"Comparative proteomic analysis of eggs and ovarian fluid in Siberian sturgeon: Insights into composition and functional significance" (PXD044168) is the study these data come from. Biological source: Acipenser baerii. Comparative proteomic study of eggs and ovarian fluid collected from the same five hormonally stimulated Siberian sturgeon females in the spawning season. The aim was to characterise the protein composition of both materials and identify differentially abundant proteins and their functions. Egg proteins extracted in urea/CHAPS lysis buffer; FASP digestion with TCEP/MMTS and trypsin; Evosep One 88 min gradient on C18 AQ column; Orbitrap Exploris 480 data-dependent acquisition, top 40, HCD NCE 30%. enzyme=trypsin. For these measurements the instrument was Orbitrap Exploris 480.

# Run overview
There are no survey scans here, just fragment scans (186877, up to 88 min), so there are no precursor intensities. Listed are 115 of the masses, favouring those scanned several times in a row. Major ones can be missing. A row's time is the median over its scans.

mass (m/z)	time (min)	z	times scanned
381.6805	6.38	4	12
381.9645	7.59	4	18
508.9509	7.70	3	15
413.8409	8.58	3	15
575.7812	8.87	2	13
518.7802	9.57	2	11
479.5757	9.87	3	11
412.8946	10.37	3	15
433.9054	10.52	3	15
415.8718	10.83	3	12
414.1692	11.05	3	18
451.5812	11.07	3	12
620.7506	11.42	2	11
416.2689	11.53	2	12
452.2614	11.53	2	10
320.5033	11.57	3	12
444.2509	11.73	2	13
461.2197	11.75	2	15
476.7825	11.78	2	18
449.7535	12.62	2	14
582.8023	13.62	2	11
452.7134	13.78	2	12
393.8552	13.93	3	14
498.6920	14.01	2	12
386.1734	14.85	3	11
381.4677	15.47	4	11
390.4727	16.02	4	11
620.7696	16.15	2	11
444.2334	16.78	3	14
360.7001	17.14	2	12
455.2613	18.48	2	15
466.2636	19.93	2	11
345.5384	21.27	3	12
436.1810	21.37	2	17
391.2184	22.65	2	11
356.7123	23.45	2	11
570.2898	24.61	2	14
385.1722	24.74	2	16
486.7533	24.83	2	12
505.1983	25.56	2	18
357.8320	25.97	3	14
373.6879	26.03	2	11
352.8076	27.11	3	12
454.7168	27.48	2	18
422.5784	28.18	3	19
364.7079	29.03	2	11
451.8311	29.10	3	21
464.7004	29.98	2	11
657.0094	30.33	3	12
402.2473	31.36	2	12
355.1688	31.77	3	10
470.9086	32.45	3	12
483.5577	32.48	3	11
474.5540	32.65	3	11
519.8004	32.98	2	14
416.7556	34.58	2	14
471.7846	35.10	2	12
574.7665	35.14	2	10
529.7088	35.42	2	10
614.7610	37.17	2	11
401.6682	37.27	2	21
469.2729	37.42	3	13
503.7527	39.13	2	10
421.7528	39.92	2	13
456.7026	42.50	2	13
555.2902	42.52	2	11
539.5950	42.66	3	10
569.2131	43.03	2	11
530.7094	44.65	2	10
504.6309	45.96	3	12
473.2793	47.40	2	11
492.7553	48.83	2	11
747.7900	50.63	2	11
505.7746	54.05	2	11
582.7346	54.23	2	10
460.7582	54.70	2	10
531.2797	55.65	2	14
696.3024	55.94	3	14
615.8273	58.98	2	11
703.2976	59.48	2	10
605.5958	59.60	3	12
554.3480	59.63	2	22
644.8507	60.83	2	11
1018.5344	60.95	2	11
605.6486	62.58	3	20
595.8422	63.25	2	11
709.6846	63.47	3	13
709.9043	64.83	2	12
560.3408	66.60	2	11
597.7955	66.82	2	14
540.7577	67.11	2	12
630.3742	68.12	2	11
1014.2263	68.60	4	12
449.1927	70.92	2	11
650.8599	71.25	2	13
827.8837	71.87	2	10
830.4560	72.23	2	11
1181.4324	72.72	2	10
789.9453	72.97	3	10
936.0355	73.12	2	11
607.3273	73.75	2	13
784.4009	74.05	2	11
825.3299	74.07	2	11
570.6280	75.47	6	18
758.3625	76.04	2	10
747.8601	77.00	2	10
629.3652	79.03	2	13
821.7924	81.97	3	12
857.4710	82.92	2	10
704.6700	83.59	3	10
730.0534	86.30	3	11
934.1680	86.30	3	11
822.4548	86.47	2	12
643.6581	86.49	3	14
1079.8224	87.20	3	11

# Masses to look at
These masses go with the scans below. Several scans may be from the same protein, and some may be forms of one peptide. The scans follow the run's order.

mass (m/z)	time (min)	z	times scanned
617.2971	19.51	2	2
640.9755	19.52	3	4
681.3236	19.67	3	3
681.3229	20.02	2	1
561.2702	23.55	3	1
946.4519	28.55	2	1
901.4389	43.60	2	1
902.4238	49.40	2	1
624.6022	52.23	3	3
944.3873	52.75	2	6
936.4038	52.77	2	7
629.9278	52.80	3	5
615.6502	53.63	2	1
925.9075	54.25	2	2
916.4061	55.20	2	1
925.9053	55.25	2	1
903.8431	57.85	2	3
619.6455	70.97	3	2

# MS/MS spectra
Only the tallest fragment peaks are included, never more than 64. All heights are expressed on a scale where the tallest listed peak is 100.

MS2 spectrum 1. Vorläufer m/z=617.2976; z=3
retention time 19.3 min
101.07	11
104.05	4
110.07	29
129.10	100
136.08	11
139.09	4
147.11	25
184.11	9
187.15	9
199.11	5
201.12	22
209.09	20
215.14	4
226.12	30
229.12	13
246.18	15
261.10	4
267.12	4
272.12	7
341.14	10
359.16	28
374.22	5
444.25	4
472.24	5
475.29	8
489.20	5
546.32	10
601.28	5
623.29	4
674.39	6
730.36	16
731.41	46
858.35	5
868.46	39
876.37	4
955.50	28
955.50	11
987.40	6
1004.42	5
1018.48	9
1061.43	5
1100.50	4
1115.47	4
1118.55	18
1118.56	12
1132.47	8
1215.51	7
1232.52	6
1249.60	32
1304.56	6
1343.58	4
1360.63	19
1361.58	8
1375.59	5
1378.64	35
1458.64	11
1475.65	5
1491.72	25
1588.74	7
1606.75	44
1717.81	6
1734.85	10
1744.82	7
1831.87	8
Ion assignments:
147.11 → y1
246.18 → y2
475.29 → y4
674.39 → y6
731.41 → y7
868.46 → y8
955.50 → y9
1118.56 → y10
1249.60 → y11
1378.64 → y12
1491.72 → y13
1606.75 → y14
1734.85 → y15
359.16 → b3
472.24 → b4
601.28 → b5
1304.56 → b11
1375.59 → b12
129.10 → y1-H2O
1360.63 → y12-H2O
1588.74 → y14-H2O
1717.81 → y15-NH3
226.12 → b2-H2O
341.14 → b3-H2O
1458.64 → b13-H2O
444.25 → a4
201.12 → DI-CO internal
229.12 → DI internal
489.20 → DIEM internal
104.05 → Imm-M
110.07 → Imm-H
136.08 → Imm-Y
Possible identities:
* DKDIEMYSHGQATQVK (99%)
Source protein: a variant or close relative of Vitellogenin-like (AOXY_G13922, A0AAD8G1Q3, Acipenser oxyrinchus)

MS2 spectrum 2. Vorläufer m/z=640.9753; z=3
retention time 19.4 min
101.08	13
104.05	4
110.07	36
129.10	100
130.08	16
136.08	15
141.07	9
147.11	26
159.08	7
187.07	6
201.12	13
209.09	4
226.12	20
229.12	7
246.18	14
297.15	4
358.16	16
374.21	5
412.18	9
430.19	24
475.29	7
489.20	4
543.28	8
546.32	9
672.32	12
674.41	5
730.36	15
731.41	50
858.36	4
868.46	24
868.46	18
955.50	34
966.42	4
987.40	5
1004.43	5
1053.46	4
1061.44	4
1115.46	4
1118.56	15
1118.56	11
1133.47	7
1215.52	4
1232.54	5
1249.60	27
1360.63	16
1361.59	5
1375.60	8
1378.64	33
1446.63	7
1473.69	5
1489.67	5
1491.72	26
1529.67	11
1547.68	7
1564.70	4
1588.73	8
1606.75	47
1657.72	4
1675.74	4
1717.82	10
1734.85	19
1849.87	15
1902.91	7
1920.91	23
Compared with scan 1, the neutral mass is about 71.03 Da heavier. Shared peaks include that scan's y8, y9, y10, y11, y12, y13, y14 and y15. Shifted by that mass: scan 1's b3 to 430.19 (b4 here), b4 to 543.28 (b5 here), b5 to 672.32 (b6 here), b11 to 1375.60 (b12 here), b12 to 1446.63 (b13 here).
Ion assignments:
147.11 → y1
246.18 → y2
475.29 → y4
546.32 → y5
731.41 → y7
868.46 → y8
955.50 → y9
1118.56 → y10
1249.60 → y11
1378.64 → y12
1491.72 → y13
1606.75 → y14
1734.85 → y15
1849.87 → y16
187.07 → b2
430.19 → b4
543.28 → b5
672.32 → b6
966.42 → b8
1053.46 → b9
1375.60 → b12
1446.63 → b13
1547.68 → b14
1675.74 → b15
129.10 → y1-H2O
1360.63 → y12-H2O
1588.73 → y14-H2O
1717.82 → y15-NH3
297.15 → b3-H2O
412.18 → b4-H2O
1529.67 → b14-H2O
1657.72 → b15-H2O
159.08 → a2
1920.91 → p
201.12 → DI-CO internal
229.12 → DI internal
489.20 → DIEM internal
104.05 → Imm-M
110.07 → Imm-H
136.08 → Imm-Y
Possible identities:
* ADKDIEMYSHGQATQVK (99%)
Source protein: a variant or close relative of Vitellogenin-like (AOXY_G13922, A0AAD8G1Q3, Acipenser oxyrinchus)

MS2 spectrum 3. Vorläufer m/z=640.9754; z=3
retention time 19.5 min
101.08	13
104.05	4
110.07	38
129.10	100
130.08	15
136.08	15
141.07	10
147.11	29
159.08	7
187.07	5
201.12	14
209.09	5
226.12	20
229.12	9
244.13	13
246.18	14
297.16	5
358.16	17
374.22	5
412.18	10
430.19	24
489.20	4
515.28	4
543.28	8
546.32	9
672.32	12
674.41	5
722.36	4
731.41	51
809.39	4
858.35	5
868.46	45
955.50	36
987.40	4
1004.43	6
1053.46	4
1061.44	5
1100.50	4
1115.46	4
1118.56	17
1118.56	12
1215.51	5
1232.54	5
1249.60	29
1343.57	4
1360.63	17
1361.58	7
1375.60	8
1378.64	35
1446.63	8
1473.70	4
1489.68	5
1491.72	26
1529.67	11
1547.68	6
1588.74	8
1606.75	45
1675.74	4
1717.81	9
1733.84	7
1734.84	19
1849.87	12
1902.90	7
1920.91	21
The same precursor as scan 2 and at about the same time. Recurring here: scan 2's y9, y10, y11, y12, y13, y14, y15 and y16.
Ion assignments:
147.11 → y1
246.18 → y2
546.32 → y5
731.41 → y7
868.46 → y8
955.50 → y9
1118.56 → y10
1249.60 → y11
1378.64 → y12
1491.72 → y13
1606.75 → y14
1734.84 → y15
1849.87 → y16
187.07 → b2
430.19 → b4
543.28 → b5
672.32 → b6
1053.46 → b9
1375.60 → b12
1446.63 → b13
1547.68 → b14
1675.74 → b15
129.10 → y1-H2O
1360.63 → y12-H2O
1588.74 → y14-H2O
1717.81 → y15-NH3
297.16 → b3-H2O
412.18 → b4-H2O
1529.67 → b14-H2O
159.08 → a2
515.28 → a5
1920.91 → p
201.12 → DI-CO internal
229.12 → DI internal
244.13 → DK internal
358.16 → DIE internal
489.20 → DIEM internal
104.05 → Imm-M
110.07 → Imm-H
136.08 → Imm-Y
Possible identities:
* ADKDIEMYSHGQATQVK (99%)
Source protein: a variant or close relative of Vitellogenin-like (AOXY_G13922, A0AAD8G1Q3, Acipenser oxyrinchus)

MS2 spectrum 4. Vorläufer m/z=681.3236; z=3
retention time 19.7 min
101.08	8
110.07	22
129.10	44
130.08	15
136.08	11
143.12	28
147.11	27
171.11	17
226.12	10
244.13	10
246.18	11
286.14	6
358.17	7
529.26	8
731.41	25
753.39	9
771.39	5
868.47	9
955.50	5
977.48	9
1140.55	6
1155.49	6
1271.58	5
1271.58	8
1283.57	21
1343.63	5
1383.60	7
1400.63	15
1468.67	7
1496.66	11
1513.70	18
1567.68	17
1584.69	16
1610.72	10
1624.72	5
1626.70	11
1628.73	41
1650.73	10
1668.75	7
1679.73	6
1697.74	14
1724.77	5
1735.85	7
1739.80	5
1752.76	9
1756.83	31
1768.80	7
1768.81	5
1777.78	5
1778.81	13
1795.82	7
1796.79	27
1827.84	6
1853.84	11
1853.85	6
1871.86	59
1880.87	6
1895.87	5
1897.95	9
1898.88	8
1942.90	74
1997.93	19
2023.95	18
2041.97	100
Ion assignments: none made
Possible identities: unassigned

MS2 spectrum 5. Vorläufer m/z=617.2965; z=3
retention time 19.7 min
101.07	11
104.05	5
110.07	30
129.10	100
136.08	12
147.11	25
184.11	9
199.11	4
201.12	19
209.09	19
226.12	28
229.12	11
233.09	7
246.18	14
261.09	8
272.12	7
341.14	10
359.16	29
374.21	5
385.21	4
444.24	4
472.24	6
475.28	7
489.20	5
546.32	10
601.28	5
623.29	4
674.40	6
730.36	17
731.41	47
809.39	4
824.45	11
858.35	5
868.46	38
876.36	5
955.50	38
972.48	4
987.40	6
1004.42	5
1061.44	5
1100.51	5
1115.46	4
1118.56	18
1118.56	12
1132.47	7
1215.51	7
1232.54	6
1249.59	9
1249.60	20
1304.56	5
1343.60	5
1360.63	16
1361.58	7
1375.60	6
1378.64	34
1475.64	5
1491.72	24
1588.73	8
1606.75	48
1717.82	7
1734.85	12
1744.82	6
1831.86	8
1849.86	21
Same precursor as scan 1 and at about the same time. Recurring here: scan 1's y8, y9, y10, y11, y12, y13, y14 and y15.
Ion assignments:
147.11 → y1
246.18 → y2
546.32 → y5
731.41 → y7
868.46 → y8
955.50 → y9
1118.56 → y10
1249.60 → y11
1378.64 → y12
1491.72 → y13
1606.75 → y14
1734.85 → y15
359.16 → b3
472.24 → b4
601.28 → b5
1304.56 → b11
1375.60 → b12
129.10 → y1-H2O
1360.63 → y12-H2O
1588.73 → y14-H2O
1717.82 → y15-NH3
226.12 → b2-H2O
341.14 → b3-H2O
444.24 → a4
1849.86 → p
201.12 → DI-CO internal
229.12 → DI internal
233.09 → EM-CO internal
261.09 → EM internal
489.20 → DIEM internal
104.05 → Imm-M
110.07 → Imm-H
136.08 → Imm-Y
Possible identities:
* DKDIEMYSHGQATQVK (99%)
Source protein: a variant or close relative of Vitellogenin-like (AOXY_G13922, A0AAD8G1Q3, Acipenser oxyrinchus)

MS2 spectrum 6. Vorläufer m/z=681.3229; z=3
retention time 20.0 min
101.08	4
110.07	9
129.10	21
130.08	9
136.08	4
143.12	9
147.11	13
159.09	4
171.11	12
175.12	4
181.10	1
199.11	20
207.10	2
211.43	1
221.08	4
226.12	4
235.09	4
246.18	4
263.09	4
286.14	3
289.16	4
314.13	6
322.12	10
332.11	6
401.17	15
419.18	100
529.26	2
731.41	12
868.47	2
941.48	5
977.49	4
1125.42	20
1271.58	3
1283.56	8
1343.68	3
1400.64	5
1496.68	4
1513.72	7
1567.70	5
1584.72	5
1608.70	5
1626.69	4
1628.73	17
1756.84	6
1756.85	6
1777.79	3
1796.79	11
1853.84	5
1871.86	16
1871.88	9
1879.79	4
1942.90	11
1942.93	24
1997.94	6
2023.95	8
Ion assignments: none made
Possible identities: no confident match

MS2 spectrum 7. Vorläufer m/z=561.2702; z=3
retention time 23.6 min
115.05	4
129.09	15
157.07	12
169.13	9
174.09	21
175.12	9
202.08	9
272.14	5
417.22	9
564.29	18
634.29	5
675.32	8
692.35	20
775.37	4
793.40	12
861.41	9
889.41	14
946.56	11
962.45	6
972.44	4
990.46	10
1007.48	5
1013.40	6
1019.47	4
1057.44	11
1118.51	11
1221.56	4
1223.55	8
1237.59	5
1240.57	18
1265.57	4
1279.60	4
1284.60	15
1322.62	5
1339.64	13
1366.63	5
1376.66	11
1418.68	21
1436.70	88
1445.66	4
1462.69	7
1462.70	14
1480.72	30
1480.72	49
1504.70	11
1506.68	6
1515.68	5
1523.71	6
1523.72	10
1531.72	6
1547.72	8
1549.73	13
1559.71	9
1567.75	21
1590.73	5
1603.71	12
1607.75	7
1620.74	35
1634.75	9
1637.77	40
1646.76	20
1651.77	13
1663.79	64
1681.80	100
Ion assignments:
175.12 → y1
417.22 → y3
564.29 → y4
692.35 → y5
793.40 → y6
1057.44 → y8
1284.60 → y10
1480.72 → y12
1567.75 → y13
202.08 → b2
889.41 → b8
990.46 → b9
1118.51 → b10
1265.57 → b11
272.14 → y2-NH3
675.32 → y5-NH3
775.37 → y6-H2O
634.29 → y10-NH3^2
1366.63 → y11-NH3
1462.70 → y12-H2O
1549.73 → y13-H2O
972.44 → b9-H2O
174.09 → a2
861.41 → a8
1237.59 → a11
1681.80 → p
Possible identities:
* NSPVKVPETQFQNR with a calcium ion in place of two protons (+37.947 Da) (unlocalised) (90%)
Source protein: a variant or close relative of Vitellogenin-like (AOXY_G13922, A0AAD8G1Q3, Acipenser oxyrinchus)

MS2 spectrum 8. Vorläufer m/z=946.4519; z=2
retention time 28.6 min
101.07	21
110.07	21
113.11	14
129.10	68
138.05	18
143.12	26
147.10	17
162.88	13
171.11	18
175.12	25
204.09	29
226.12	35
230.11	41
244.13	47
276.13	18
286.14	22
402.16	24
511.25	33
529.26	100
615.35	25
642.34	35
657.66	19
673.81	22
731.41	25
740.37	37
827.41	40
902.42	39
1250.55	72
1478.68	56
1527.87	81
Ion assignments:
740.37 → y7
827.41 → y8
1250.55 → y11
1478.68 → y13
171.11 → b2
286.14 → b3
529.26 → b5
642.34 → b6
902.42 → b8
673.81 → b12^2
511.25 → b5-H2O
143.12 → a2
230.11 → TQ internal
244.13 → DK internal
101.07 → Imm-Q
110.07 → Imm-H
Possible identities:
* VADKDIEMYSHGQATQV (90%)
Source protein: a variant or close relative of Vitellogenin-like (AOXY_G13922, A0AAD8G1Q3, Acipenser oxyrinchus)

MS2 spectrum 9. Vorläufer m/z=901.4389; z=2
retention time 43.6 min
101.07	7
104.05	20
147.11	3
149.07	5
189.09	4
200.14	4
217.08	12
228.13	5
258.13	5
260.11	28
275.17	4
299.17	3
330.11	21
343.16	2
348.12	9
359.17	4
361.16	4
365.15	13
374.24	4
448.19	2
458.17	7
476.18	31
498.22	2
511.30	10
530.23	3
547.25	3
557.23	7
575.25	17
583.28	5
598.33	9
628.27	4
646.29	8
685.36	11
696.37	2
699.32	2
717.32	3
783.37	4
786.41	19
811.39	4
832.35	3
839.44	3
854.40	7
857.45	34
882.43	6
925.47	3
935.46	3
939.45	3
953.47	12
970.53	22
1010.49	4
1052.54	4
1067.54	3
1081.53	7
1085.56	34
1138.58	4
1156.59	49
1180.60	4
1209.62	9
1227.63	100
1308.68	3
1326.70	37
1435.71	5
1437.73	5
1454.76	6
Ion assignments:
275.17 → y2
374.24 → y3
511.30 → y4
598.33 → y5
685.36 → y6
786.41 → y7
857.45 → y8
970.53 → y9
1085.56 → y10
1156.59 → y11
1227.63 → y12
1326.70 → y13
1454.76 → y14
217.08 → b2
348.12 → b3
476.18 → b4
575.25 → b5
646.29 → b6
832.35 → b8
839.44 → y8-H2O
1138.58 → y11-H2O
1209.62 → y12-H2O
1437.73 → y14-NH3
330.11 → b3-H2O
458.17 → b4-H2O
557.23 → b5-H2O
628.27 → b6-H2O
699.32 → b7-H2O
189.09 → a2
448.19 → a4
547.25 → a5
200.14 → QV-CO internal
228.13 → QV internal
260.11 → MQ internal
299.17 → QVA internal
359.17 → MQV internal
361.16 → TMQ internal
101.07 → Imm-Q
104.05 → Imm-M
Possible identities:
* DTMQVAADIATSSHVQK (99%)
Source protein: a variant or close relative of Vitellogenin-like (AOXY_G13922, A0AAD8G1Q3, Acipenser oxyrinchus)

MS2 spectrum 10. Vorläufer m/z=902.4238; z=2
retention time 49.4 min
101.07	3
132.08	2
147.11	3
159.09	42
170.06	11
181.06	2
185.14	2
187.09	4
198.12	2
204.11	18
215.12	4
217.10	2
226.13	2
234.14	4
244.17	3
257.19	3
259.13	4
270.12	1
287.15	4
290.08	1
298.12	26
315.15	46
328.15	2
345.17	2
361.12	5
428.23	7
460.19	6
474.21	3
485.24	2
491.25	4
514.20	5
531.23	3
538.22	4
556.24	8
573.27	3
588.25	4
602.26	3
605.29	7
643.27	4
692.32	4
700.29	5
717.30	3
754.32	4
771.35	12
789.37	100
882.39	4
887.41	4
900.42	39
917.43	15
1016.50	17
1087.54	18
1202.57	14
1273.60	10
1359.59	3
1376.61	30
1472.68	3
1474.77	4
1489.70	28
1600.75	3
Ion assignments:
234.14 → y2
491.25 → y4
605.29 → y5
692.32 → y6
789.37 → y7
917.43 → y8
1016.50 → y9
1087.54 → y10
1202.57 → y11
1273.60 → y12
1376.61 → y13
1489.70 → y14
315.15 → b2
428.23 → b3
717.30 → b6
887.41 → b8
1359.59 → y13-NH3
1472.68 → y14-NH3
298.12 → b2-NH3
287.15 → a2
217.10 → IC internal
290.08 → CAD internal
361.12 → CADA internal
556.24 → PSNQE internal
643.27 → PSNQES internal
101.07 → Imm-Q
159.09 → Imm-W
Possible identities:
* WQICADAVQPSNQESK (99%)
Source protein: a variant or close relative of Vitellogenin-like (AOXY_G13922, A0AAD8G1Q3, Acipenser oxyrinchus)

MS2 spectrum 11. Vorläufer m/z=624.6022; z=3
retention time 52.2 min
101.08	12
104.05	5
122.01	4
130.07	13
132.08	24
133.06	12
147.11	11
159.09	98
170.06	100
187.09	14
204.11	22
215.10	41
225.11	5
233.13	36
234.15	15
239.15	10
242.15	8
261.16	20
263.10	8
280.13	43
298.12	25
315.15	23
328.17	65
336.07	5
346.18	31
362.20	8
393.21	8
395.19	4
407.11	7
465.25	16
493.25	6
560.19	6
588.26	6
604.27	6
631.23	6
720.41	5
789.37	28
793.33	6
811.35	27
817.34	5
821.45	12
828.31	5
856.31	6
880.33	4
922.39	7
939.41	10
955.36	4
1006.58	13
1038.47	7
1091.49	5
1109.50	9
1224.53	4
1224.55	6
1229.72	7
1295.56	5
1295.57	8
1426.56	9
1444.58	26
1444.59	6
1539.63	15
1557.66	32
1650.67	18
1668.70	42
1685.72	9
Against scan 10, the neutral mass is about 67.95 Da heavier. Recurring here: that scan's b2 and y2. Moved by the same mass: scan 10's y13 to 1444.58, y14 to 1557.66.
Ion assignments:
147.11 → y1
234.15 → y2
811.35 → y7
939.41 → y8
1038.47 → y9
1109.50 → y10
1224.55 → y11
1295.57 → y12
1444.58 → y13
1557.66 → y14
1685.72 → y15
315.15 → b2
793.33 → y7-H2O
922.39 → y8-NH3
1091.49 → y10-H2O
604.27 → y11-NH3^2
1426.56 → y13-H2O
1539.63 → y14-H2O
1668.70 → y15-NH3
298.12 → b2-NH3
631.23 → b5-NH3
336.07 → C[Methylthio]AD internal
407.11 → C[Methylthio]ADA internal
159.09 → Imm-W
Possible identities:
* WQIC[Methylthio]ADAVQPSNQESK plus a sodium ion in place of a proton (+21.982 Da), site not determined (90%)
Source protein: a variant or close relative of Vitellogenin-like (AOXY_G13922, A0AAD8G1Q3, Acipenser oxyrinchus)

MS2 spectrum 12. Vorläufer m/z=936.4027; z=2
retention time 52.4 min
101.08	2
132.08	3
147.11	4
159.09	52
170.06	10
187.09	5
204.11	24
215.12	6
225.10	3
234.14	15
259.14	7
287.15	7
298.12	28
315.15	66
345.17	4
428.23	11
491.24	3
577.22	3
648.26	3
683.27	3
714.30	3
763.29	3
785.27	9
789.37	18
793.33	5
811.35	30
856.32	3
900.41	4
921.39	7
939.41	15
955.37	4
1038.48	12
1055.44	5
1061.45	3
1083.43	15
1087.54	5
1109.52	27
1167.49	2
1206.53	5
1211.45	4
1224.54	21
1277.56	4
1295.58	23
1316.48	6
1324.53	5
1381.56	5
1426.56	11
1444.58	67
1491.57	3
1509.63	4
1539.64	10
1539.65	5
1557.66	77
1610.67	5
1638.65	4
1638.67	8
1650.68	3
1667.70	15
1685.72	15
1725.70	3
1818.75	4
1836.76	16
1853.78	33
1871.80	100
Ion assignments: none made
Possible identities: none found

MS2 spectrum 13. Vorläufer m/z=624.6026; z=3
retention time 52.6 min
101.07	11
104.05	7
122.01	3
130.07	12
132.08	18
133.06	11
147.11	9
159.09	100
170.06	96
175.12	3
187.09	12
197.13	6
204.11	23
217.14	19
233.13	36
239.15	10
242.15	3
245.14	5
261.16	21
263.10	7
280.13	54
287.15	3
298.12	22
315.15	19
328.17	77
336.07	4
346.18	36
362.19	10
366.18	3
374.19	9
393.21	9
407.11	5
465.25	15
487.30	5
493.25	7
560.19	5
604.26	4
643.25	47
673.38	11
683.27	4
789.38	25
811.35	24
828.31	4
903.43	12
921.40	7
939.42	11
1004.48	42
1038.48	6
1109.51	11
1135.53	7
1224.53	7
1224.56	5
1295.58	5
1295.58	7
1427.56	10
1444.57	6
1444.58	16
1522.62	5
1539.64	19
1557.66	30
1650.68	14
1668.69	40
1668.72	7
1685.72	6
The same precursor as scan 11 and at about the same time. The peaks in common include scan 11's y8, y9, y10, y11, y12, y13, y14 and y15.
Ion assignments:
147.11 → y1
811.35 → y7
939.42 → y8
1038.48 → y9
1109.51 → y10
1224.56 → y11
1295.58 → y12
1444.58 → y13
1557.66 → y14
1685.72 → y15
315.15 → b2
921.40 → y8-H2O
604.26 → y11-NH3^2
1427.56 → y13-NH3
1539.64 → y14-H2O
1668.69 → y15-NH3
298.12 → b2-NH3
287.15 → a2
336.07 → C[Methylthio]AD internal
407.11 → C[Methylthio]ADA internal
101.07 → Imm-Q
159.09 → Imm-W
Possible identities:
* WQIC[Methylthio]ADAVQPSNQESK with a sodium ion in place of a proton (+21.982 Da); the site is not settled (90%)
Source protein: a variant or close relative of Vitellogenin-like (AOXY_G13922, A0AAD8G1Q3, Acipenser oxyrinchus)

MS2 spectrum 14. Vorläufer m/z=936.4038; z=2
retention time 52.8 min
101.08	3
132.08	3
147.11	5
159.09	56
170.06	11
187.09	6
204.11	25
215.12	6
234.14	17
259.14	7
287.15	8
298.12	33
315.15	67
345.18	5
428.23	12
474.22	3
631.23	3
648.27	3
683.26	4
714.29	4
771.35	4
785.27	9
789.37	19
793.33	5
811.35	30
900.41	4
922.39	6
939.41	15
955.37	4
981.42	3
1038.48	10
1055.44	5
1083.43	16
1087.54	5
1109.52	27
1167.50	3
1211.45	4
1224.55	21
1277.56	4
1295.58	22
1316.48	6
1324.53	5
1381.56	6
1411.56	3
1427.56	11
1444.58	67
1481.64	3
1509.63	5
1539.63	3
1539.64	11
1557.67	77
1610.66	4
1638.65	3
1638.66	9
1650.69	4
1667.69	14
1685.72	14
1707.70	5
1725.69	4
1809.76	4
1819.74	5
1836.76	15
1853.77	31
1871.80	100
Same neutral mass as scan 13, in a different charge state and at about the same time. A modification may sit on another residue here, which would move the fragments between the two sites. The peaks in common include scan 13's b2, y1, y11, y12, y13, y14 and y15.
Ion assignments:
147.11 → y1
234.14 → y2
789.37 → y7
1087.54 → y10
1224.55 → y11
1295.58 → y12
1444.58 → y13
1557.67 → y14
1685.72 → y15
315.15 → b2
428.23 → b3
648.27 → b5
785.27 → b6
955.37 → b8
1083.43 → b9
1381.56 → b12
1509.63 → b13
1638.66 → b14
1725.69 → b15
345.18 → y3-H2O
474.22 → y4-NH3
900.41 → y8-NH3
1277.56 → y12-H2O
1427.56 → y13-NH3
1539.64 → y14-H2O
1667.69 → y15-H2O
298.12 → b2-NH3
1707.70 → b15-H2O
287.15 → a2
1055.44 → a9
1610.66 → a14
1871.80 → p
159.09 → Imm-W
Possible identities:
* WQIC[Methylthio]ADAVQPSNQESK + a sodium ion in place of a proton (+21.982 Da) (site open) (90%)
Source protein: a variant or close relative of Vitellogenin-like (AOXY_G13922, A0AAD8G1Q3, Acipenser oxyrinchus)

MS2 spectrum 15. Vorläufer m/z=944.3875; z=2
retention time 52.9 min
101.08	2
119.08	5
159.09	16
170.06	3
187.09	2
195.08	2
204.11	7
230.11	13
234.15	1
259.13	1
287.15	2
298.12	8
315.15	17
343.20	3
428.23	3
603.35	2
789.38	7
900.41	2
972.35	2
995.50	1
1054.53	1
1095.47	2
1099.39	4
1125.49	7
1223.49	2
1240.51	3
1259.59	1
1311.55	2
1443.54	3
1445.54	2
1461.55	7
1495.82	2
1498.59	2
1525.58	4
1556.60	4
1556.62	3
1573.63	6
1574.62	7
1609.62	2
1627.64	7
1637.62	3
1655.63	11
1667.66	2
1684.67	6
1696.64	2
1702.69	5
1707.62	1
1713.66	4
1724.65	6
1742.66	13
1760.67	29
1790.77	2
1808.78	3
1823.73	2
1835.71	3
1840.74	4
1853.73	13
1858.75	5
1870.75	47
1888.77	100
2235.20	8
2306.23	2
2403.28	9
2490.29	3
Ion assignments:
234.15 → y2
789.38 → y7
1240.51 → y11
1311.55 → y12
1573.63 → y14
315.15 → b2
428.23 → b3
1099.39 → b9
1525.58 → b13
900.41 → y8-NH3
1223.49 → y11-NH3
1443.54 → y13-NH3
1556.60 → y14-NH3
1684.67 → y15-NH3
298.12 → b2-NH3
1637.62 → b14-NH3
1724.65 → b15-NH3
287.15 → a2
159.09 → Imm-W
1574.62 → y14 13C
Possible identities:
* WQIC[Methylthio]ADAVQPSNQESK + a calcium ion in place of two protons (+37.947 Da) (site open) (40%)
* other (60%)
Source protein: a variant or close relative of Vitellogenin-like (AOXY_G13922, A0AAD8G1Q3, Acipenser oxyrinchus), if the peptide is right

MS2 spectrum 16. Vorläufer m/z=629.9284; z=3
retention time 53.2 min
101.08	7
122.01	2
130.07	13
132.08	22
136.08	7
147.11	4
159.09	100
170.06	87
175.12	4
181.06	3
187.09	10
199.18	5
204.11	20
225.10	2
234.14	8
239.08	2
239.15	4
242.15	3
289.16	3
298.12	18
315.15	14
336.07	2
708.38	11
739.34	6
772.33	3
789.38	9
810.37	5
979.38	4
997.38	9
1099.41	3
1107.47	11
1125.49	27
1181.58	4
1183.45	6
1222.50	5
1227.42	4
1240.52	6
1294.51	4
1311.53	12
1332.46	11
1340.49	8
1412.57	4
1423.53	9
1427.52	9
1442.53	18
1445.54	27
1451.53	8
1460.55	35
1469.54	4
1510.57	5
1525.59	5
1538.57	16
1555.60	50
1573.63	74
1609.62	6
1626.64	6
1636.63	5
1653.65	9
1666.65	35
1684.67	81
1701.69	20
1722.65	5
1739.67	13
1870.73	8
Compared with scan 10, this peptide measures about 83.93 Da heavier. Recurring here: that scan's b2, y2 and y7. Shifted by that mass: scan 10's y13 to 1460.55, y14 to 1573.63.
Ion assignments:
147.11 → y1
234.14 → y2
789.38 → y7
1240.52 → y11
1311.53 → y12
1460.55 → y13
1573.63 → y14
1701.69 → y15
315.15 → b2
1099.41 → b9
1525.59 → b13
1222.50 → y11-H2O
1294.51 → y12-NH3
1442.53 → y13-H2O
1555.60 → y14-H2O
1684.67 → y15-NH3
298.12 → b2-NH3
1636.63 → b14-H2O
242.15 → QI internal
159.09 → Imm-W
Possible identities:
* WQIC[Methylthio]ADAVQPSNQESK + a calcium ion in place of two protons (+37.947 Da) (site open) (90%)
Source protein: a variant or close relative of Vitellogenin-like (AOXY_G13922, A0AAD8G1Q3, Acipenser oxyrinchus)

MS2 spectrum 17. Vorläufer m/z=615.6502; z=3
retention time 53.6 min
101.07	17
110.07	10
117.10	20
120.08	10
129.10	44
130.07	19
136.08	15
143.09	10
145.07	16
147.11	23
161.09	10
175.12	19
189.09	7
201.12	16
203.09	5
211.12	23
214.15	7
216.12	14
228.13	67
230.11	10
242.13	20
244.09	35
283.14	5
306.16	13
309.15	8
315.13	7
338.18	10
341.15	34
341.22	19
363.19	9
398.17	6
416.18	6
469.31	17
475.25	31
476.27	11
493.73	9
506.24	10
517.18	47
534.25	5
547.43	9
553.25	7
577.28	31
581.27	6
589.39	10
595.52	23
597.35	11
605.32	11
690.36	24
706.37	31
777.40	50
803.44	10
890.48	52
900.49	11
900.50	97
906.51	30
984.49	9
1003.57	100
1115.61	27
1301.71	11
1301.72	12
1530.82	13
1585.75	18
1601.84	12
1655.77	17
Ion assignments:
175.12 → y1
306.16 → y2
506.24 → y4
577.28 → y5
690.36 → y6
803.44 → y7
900.50 → y8
1115.61 → y10
1301.71 → y11
1530.82 → y13
1601.84 → y14
244.09 → b3
315.13 → b4
416.18 → b5
145.07 → y2-NH3^2
706.37 → y12-H2O^2
398.17 → b5-H2O
101.07 → Imm-Q
Possible identities:
* DGAATQWSKPLLAAEMR (99%)
Source protein: a variant or close relative of Vitellogenin-like (AOXY_G13922, A0AAD8G1Q3, Acipenser oxyrinchus)

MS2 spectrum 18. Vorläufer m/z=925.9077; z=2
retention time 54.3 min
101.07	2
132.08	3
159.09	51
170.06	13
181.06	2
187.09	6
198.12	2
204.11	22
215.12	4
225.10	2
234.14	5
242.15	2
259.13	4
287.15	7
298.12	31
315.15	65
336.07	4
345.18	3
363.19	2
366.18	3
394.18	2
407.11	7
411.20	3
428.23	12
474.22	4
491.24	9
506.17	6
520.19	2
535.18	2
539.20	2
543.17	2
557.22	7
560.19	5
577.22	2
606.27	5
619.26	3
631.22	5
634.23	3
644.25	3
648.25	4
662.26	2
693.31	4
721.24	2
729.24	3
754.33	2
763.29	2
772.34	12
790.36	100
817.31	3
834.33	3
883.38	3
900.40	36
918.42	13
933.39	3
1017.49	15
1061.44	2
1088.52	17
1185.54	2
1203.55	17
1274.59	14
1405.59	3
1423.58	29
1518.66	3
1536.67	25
Compared with scan 10, the neutral mass is about 46.97 Da heavier. The peaks in common include scan 10's b2, b3, y2 and y4. Shifted by that mass: scan 10's y13 to 1423.58, y14 to 1536.67.
Ion assignments:
234.14 → y2
363.19 → y3
491.24 → y4
606.27 → y5
693.31 → y6
790.36 → y7
918.42 → y8
1017.49 → y9
1088.52 → y10
1203.55 → y11
1274.59 → y12
1423.58 → y13
1536.67 → y14
315.15 → b2
428.23 → b3
763.29 → b6
834.33 → b7
933.39 → b8
1061.44 → b9
345.18 → y3-H2O
474.22 → y4-NH3
772.34 → y7-H2O
900.40 → y8-H2O
1185.54 → y11-H2O
1405.59 → y13-H2O
1518.66 → y14-H2O
298.12 → b2-NH3
817.31 → b7-NH3
287.15 → a2
336.07 → C[Methylthio]AD internal
407.11 → C[Methylthio]ADA internal
557.22 → PSN[Deamidated]QE internal
644.25 → PSN[Deamidated]QES internal
101.07 → Imm-Q
159.09 → Imm-W
Possible identities:
* WQIC[Methylthio]ADAVQPSN[Deamidated]QESK (98%)
Source protein: a variant or close relative of Vitellogenin-like (AOXY_G13922, A0AAD8G1Q3, Acipenser oxyrinchus)

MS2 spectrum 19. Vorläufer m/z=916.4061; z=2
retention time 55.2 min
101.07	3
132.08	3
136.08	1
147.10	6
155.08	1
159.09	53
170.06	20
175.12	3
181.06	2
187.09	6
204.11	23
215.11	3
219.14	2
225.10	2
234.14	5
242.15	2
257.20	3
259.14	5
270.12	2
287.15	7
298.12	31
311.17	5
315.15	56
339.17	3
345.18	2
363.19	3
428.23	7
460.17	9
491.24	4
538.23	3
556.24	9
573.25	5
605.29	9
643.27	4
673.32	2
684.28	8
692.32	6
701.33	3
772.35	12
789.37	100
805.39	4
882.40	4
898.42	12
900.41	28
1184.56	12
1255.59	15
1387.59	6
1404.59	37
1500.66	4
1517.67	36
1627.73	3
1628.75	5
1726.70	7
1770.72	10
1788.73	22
Compared with scan 10, the neutral mass is about 27.96 Da heavier. The peaks in common include scan 10's b2, b3, y2, y4, y5, y6 and y7. Shifted by that mass: that scan's y13 to 1404.59, y14 to 1517.67.
Ion assignments:
234.14 → y2
363.19 → y3
491.24 → y4
605.29 → y5
692.32 → y6
789.37 → y7
1184.56 → y11
1255.59 → y12
1404.59 → y13
1517.67 → y14
315.15 → b2
428.23 → b3
345.18 → y3-H2O
772.35 → y7-NH3
900.41 → y8-NH3
1500.66 → y14-NH3
1627.73 → y15-H2O
298.12 → b2-NH3
287.15 → a2
242.15 → QI internal
339.17 → AD[Dehydrated]AV internal
556.24 → PSNQE internal
643.27 → PSNQES internal
101.07 → Imm-Q
159.09 → Imm-W
Possible identities:
* WQIC[Methylthio]AD[Dehydrated]AVQPSNQESK (85%)
* other (15%)
Source protein: a variant or close relative of Vitellogenin-like (AOXY_G13922, A0AAD8G1Q3, Acipenser oxyrinchus)

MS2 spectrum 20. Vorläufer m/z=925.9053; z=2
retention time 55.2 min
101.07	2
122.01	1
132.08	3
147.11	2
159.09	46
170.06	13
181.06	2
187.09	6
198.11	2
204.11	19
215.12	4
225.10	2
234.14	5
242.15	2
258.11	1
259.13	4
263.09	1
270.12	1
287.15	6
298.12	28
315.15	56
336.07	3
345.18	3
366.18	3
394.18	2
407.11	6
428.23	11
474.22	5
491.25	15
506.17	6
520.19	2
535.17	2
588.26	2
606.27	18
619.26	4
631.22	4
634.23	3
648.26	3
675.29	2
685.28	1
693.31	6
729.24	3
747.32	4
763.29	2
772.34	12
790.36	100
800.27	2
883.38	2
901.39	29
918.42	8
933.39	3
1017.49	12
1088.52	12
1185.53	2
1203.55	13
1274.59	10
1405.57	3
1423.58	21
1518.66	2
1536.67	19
The same precursor as scan 18. The peaks in common include that scan's y7, y8, y9, y10, y11, y12, y13 and y14.
Ion assignments:
147.11 → y1
234.14 → y2
491.25 → y4
606.27 → y5
693.31 → y6
790.36 → y7
918.42 → y8
1017.49 → y9
1088.52 → y10
1203.55 → y11
1274.59 → y12
1423.58 → y13
1536.67 → y14
315.15 → b2
428.23 → b3
648.26 → b5
763.29 → b6
933.39 → b8
345.18 → y3-H2O
474.22 → y4-NH3
588.26 → y5-H2O
675.29 → y6-H2O
772.34 → y7-H2O
901.39 → y8-NH3
1185.53 → y11-H2O
1405.57 → y13-H2O
1518.66 → y14-H2O
298.12 → b2-NH3
287.15 → a2
242.15 → QI internal
258.11 → QE internal
263.09 → IC[Methylthio] internal
336.07 → C[Methylthio]AD internal
407.11 → C[Methylthio]ADA internal
101.07 → Imm-Q
159.09 → Imm-W
Possible identities:
* WQIC[Methylthio]ADAVQPSN[Deamidated]QESK (98%)
Source protein: a variant or close relative of Vitellogenin-like (AOXY_G13922, A0AAD8G1Q3, Acipenser oxyrinchus)

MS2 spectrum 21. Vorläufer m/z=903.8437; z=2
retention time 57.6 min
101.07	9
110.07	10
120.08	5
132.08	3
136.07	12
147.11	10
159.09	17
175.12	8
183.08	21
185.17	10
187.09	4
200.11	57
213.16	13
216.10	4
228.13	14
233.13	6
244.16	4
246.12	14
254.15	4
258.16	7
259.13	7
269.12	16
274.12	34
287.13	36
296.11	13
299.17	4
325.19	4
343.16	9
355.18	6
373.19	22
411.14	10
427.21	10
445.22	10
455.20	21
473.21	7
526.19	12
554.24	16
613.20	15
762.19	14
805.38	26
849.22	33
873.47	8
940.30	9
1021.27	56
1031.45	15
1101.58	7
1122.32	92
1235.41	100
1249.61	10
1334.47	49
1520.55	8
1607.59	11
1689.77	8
Ion assignments:
296.11 → y2
411.14 → y3
613.20 → y5
762.19 → y6
849.22 → y7
1021.27 → y9
1122.32 → y10
1235.41 → y11
1334.47 → y12
1520.55 → y13
1607.59 → y14
287.13 → b3
473.21 → b4
269.12 → b3-H2O
455.20 → b4-H2O
445.22 → a4
185.17 → VI-CO internal
213.16 → VI internal
216.10 → QS internal
246.12 → SW-CO internal
274.12 → SW internal
355.18 → SWV-H2O internal
373.19 → SWV internal
101.07 → Imm-Q
159.09 → Imm-W
Possible identities:
* AQSWVITGDSC[Methylthio]SDDC[Methylthio]K (99%)
Source protein: a variant or close relative of Vitellogenin-like (AOXY_G13922, A0AAD8G1Q3, Acipenser oxyrinchus)

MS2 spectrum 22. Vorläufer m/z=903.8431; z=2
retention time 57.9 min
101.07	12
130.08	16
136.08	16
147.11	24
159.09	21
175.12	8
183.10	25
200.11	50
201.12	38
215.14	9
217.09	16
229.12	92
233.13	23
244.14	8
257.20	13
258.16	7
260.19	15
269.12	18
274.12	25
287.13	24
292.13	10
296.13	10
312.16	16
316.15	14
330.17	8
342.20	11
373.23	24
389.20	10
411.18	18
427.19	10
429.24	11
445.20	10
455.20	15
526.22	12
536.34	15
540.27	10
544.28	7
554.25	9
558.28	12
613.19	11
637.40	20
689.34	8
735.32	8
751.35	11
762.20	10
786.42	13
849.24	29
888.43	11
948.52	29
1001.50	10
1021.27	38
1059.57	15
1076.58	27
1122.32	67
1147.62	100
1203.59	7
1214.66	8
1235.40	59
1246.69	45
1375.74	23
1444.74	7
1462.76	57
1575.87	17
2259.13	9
Same precursor as scan 21 and at about the same time. Recurring here: that scan's b3, y5, y6, y7, y9, y10 and y11.
Ion assignments:
147.11 → y1
613.19 → y5
762.20 → y6
849.24 → y7
1021.27 → y9
1122.32 → y10
1235.40 → y11
287.13 → b3
786.42 → b7
269.12 → b3-H2O
455.20 → b4-H2O
101.07 → Imm-Q
159.09 → Imm-W
Possible identities:
* AQSWVITGDSC[Methylthio]SDDC[Methylthio]K (99%)
Source protein: a variant or close relative of Vitellogenin-like (AOXY_G13922, A0AAD8G1Q3, Acipenser oxyrinchus)

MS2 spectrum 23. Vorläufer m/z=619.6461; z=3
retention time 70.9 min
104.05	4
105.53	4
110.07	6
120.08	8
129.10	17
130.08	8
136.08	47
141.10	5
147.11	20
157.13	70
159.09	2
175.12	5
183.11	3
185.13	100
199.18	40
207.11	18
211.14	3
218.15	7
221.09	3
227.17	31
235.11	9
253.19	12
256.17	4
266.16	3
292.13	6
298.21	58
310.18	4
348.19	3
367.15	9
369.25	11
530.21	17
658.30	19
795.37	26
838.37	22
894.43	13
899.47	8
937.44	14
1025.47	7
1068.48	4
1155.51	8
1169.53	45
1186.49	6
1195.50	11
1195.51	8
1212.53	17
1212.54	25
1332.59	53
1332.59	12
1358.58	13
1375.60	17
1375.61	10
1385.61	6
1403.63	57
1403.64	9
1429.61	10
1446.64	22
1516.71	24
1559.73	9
Ion assignments:
147.11 → y1
218.15 → y2
367.15 → y3
530.21 → y4
838.37 → y6
937.44 → y7
1068.48 → y8
1155.51 → y9
1212.53 → y10
1375.60 → y11
1446.64 → y12
1559.73 → y13
185.13 → b2
298.21 → b3
129.10 → y1-H2O
1195.50 → y10-NH3
1358.58 → y11-NH3
1429.61 → y12-NH3
157.13 → a2
199.18 → LL-CO internal
207.11 → AY-CO internal
221.09 → YG internal
227.17 → LL internal
235.11 → AY internal
292.13 → AYG internal
348.19 → LAY internal
369.25 → ALLA internal
104.05 → Imm-M
110.07 → Imm-H
136.08 → Imm-Y
Possible identities:
* IALLAYGSMVHK[Carbamyl]YC[Methylthio]AK (35%)
* other (65%)
Source protein: a variant or close relative of Vitellogenin-like (AOXY_G13922, A0AAD8G1Q3, Acipenser oxyrinchus), if the peptide is right

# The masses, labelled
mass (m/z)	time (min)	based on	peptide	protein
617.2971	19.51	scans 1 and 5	DKDIEMYSHGQATQVK	a variant or close relative of Vitellogenin-like (A0AAD8G1Q3)
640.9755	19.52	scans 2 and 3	ADKDIEMYSHGQATQVK	a variant or close relative of Vitellogenin-like (A0AAD8G1Q3)
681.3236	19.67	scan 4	unknown	-
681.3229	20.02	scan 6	unknown	-
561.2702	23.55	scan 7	NSPVKVPETQFQNR with a calcium ion in place of two protons (+37.947 Da) (unlocalised)	a variant or close relative of Vitellogenin-like (A0AAD8G1Q3)
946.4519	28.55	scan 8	VADKDIEMYSHGQATQV	a variant or close relative of Vitellogenin-like (A0AAD8G1Q3)
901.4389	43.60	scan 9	DTMQVAADIATSSHVQK	a variant or close relative of Vitellogenin-like (A0AAD8G1Q3)
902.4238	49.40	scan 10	WQICADAVQPSNQESK	a variant or close relative of Vitellogenin-like (A0AAD8G1Q3)
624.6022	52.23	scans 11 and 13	WQIC[Methylthio]ADAVQPSNQESK with a sodium ion in place of a proton (+21.982 Da); the site is not settled	a variant or close relative of Vitellogenin-like (A0AAD8G1Q3)
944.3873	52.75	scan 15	WQIC[Methylthio]ADAVQPSNQESK with a calcium ion in place of two protons (+37.947 Da); the site is not settled (only a guess)	a variant or close relative of Vitellogenin-like (A0AAD8G1Q3), if the peptide is right
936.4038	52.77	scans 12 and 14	WQIC[Methylthio]ADAVQPSNQESK, carrying a sodium ion in place of a proton (+21.982 Da) at an undetermined site	a variant or close relative of Vitellogenin-like (A0AAD8G1Q3)
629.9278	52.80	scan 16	WQIC[Methylthio]ADAVQPSNQESK, carrying a calcium ion in place of two protons (+37.947 Da) at an undetermined site	a variant or close relative of Vitellogenin-like (A0AAD8G1Q3)
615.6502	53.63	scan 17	DGAATQWSKPLLAAEMR	a variant or close relative of Vitellogenin-like (A0AAD8G1Q3)
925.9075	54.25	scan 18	WQIC[Methylthio]ADAVQPSN[Deamidated]QESK	a variant or close relative of Vitellogenin-like (A0AAD8G1Q3)
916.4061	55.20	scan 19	WQIC[Methylthio]AD[Dehydrated]AVQPSNQESK	a variant or close relative of Vitellogenin-like (A0AAD8G1Q3)
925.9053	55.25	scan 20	WQIC[Methylthio]ADAVQPSN[Deamidated]QESK	a variant or close relative of Vitellogenin-like (A0AAD8G1Q3)
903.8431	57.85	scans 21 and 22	AQSWVITGDSC[Methylthio]SDDC[Methylthio]K	a variant or close relative of Vitellogenin-like (A0AAD8G1Q3)
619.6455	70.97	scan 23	IALLAYGSMVHK[Carbamyl]YC[Methylthio]AK (only a guess)	a variant or close relative of Vitellogenin-like (A0AAD8G1Q3), if the peptide is right

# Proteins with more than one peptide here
- Scans 1, 2, 3, 5, 7, 8, 9, 10, 11, 13, 14, 16, 17, 18, 19, 20, 21 and 22: 8 peptides of Vitellogenin-like (AOXY_G13922, A0AAD8G1Q3, Acipenser oxyrinchus) or of its close relatives. Scans 15 and 23 may belong here too.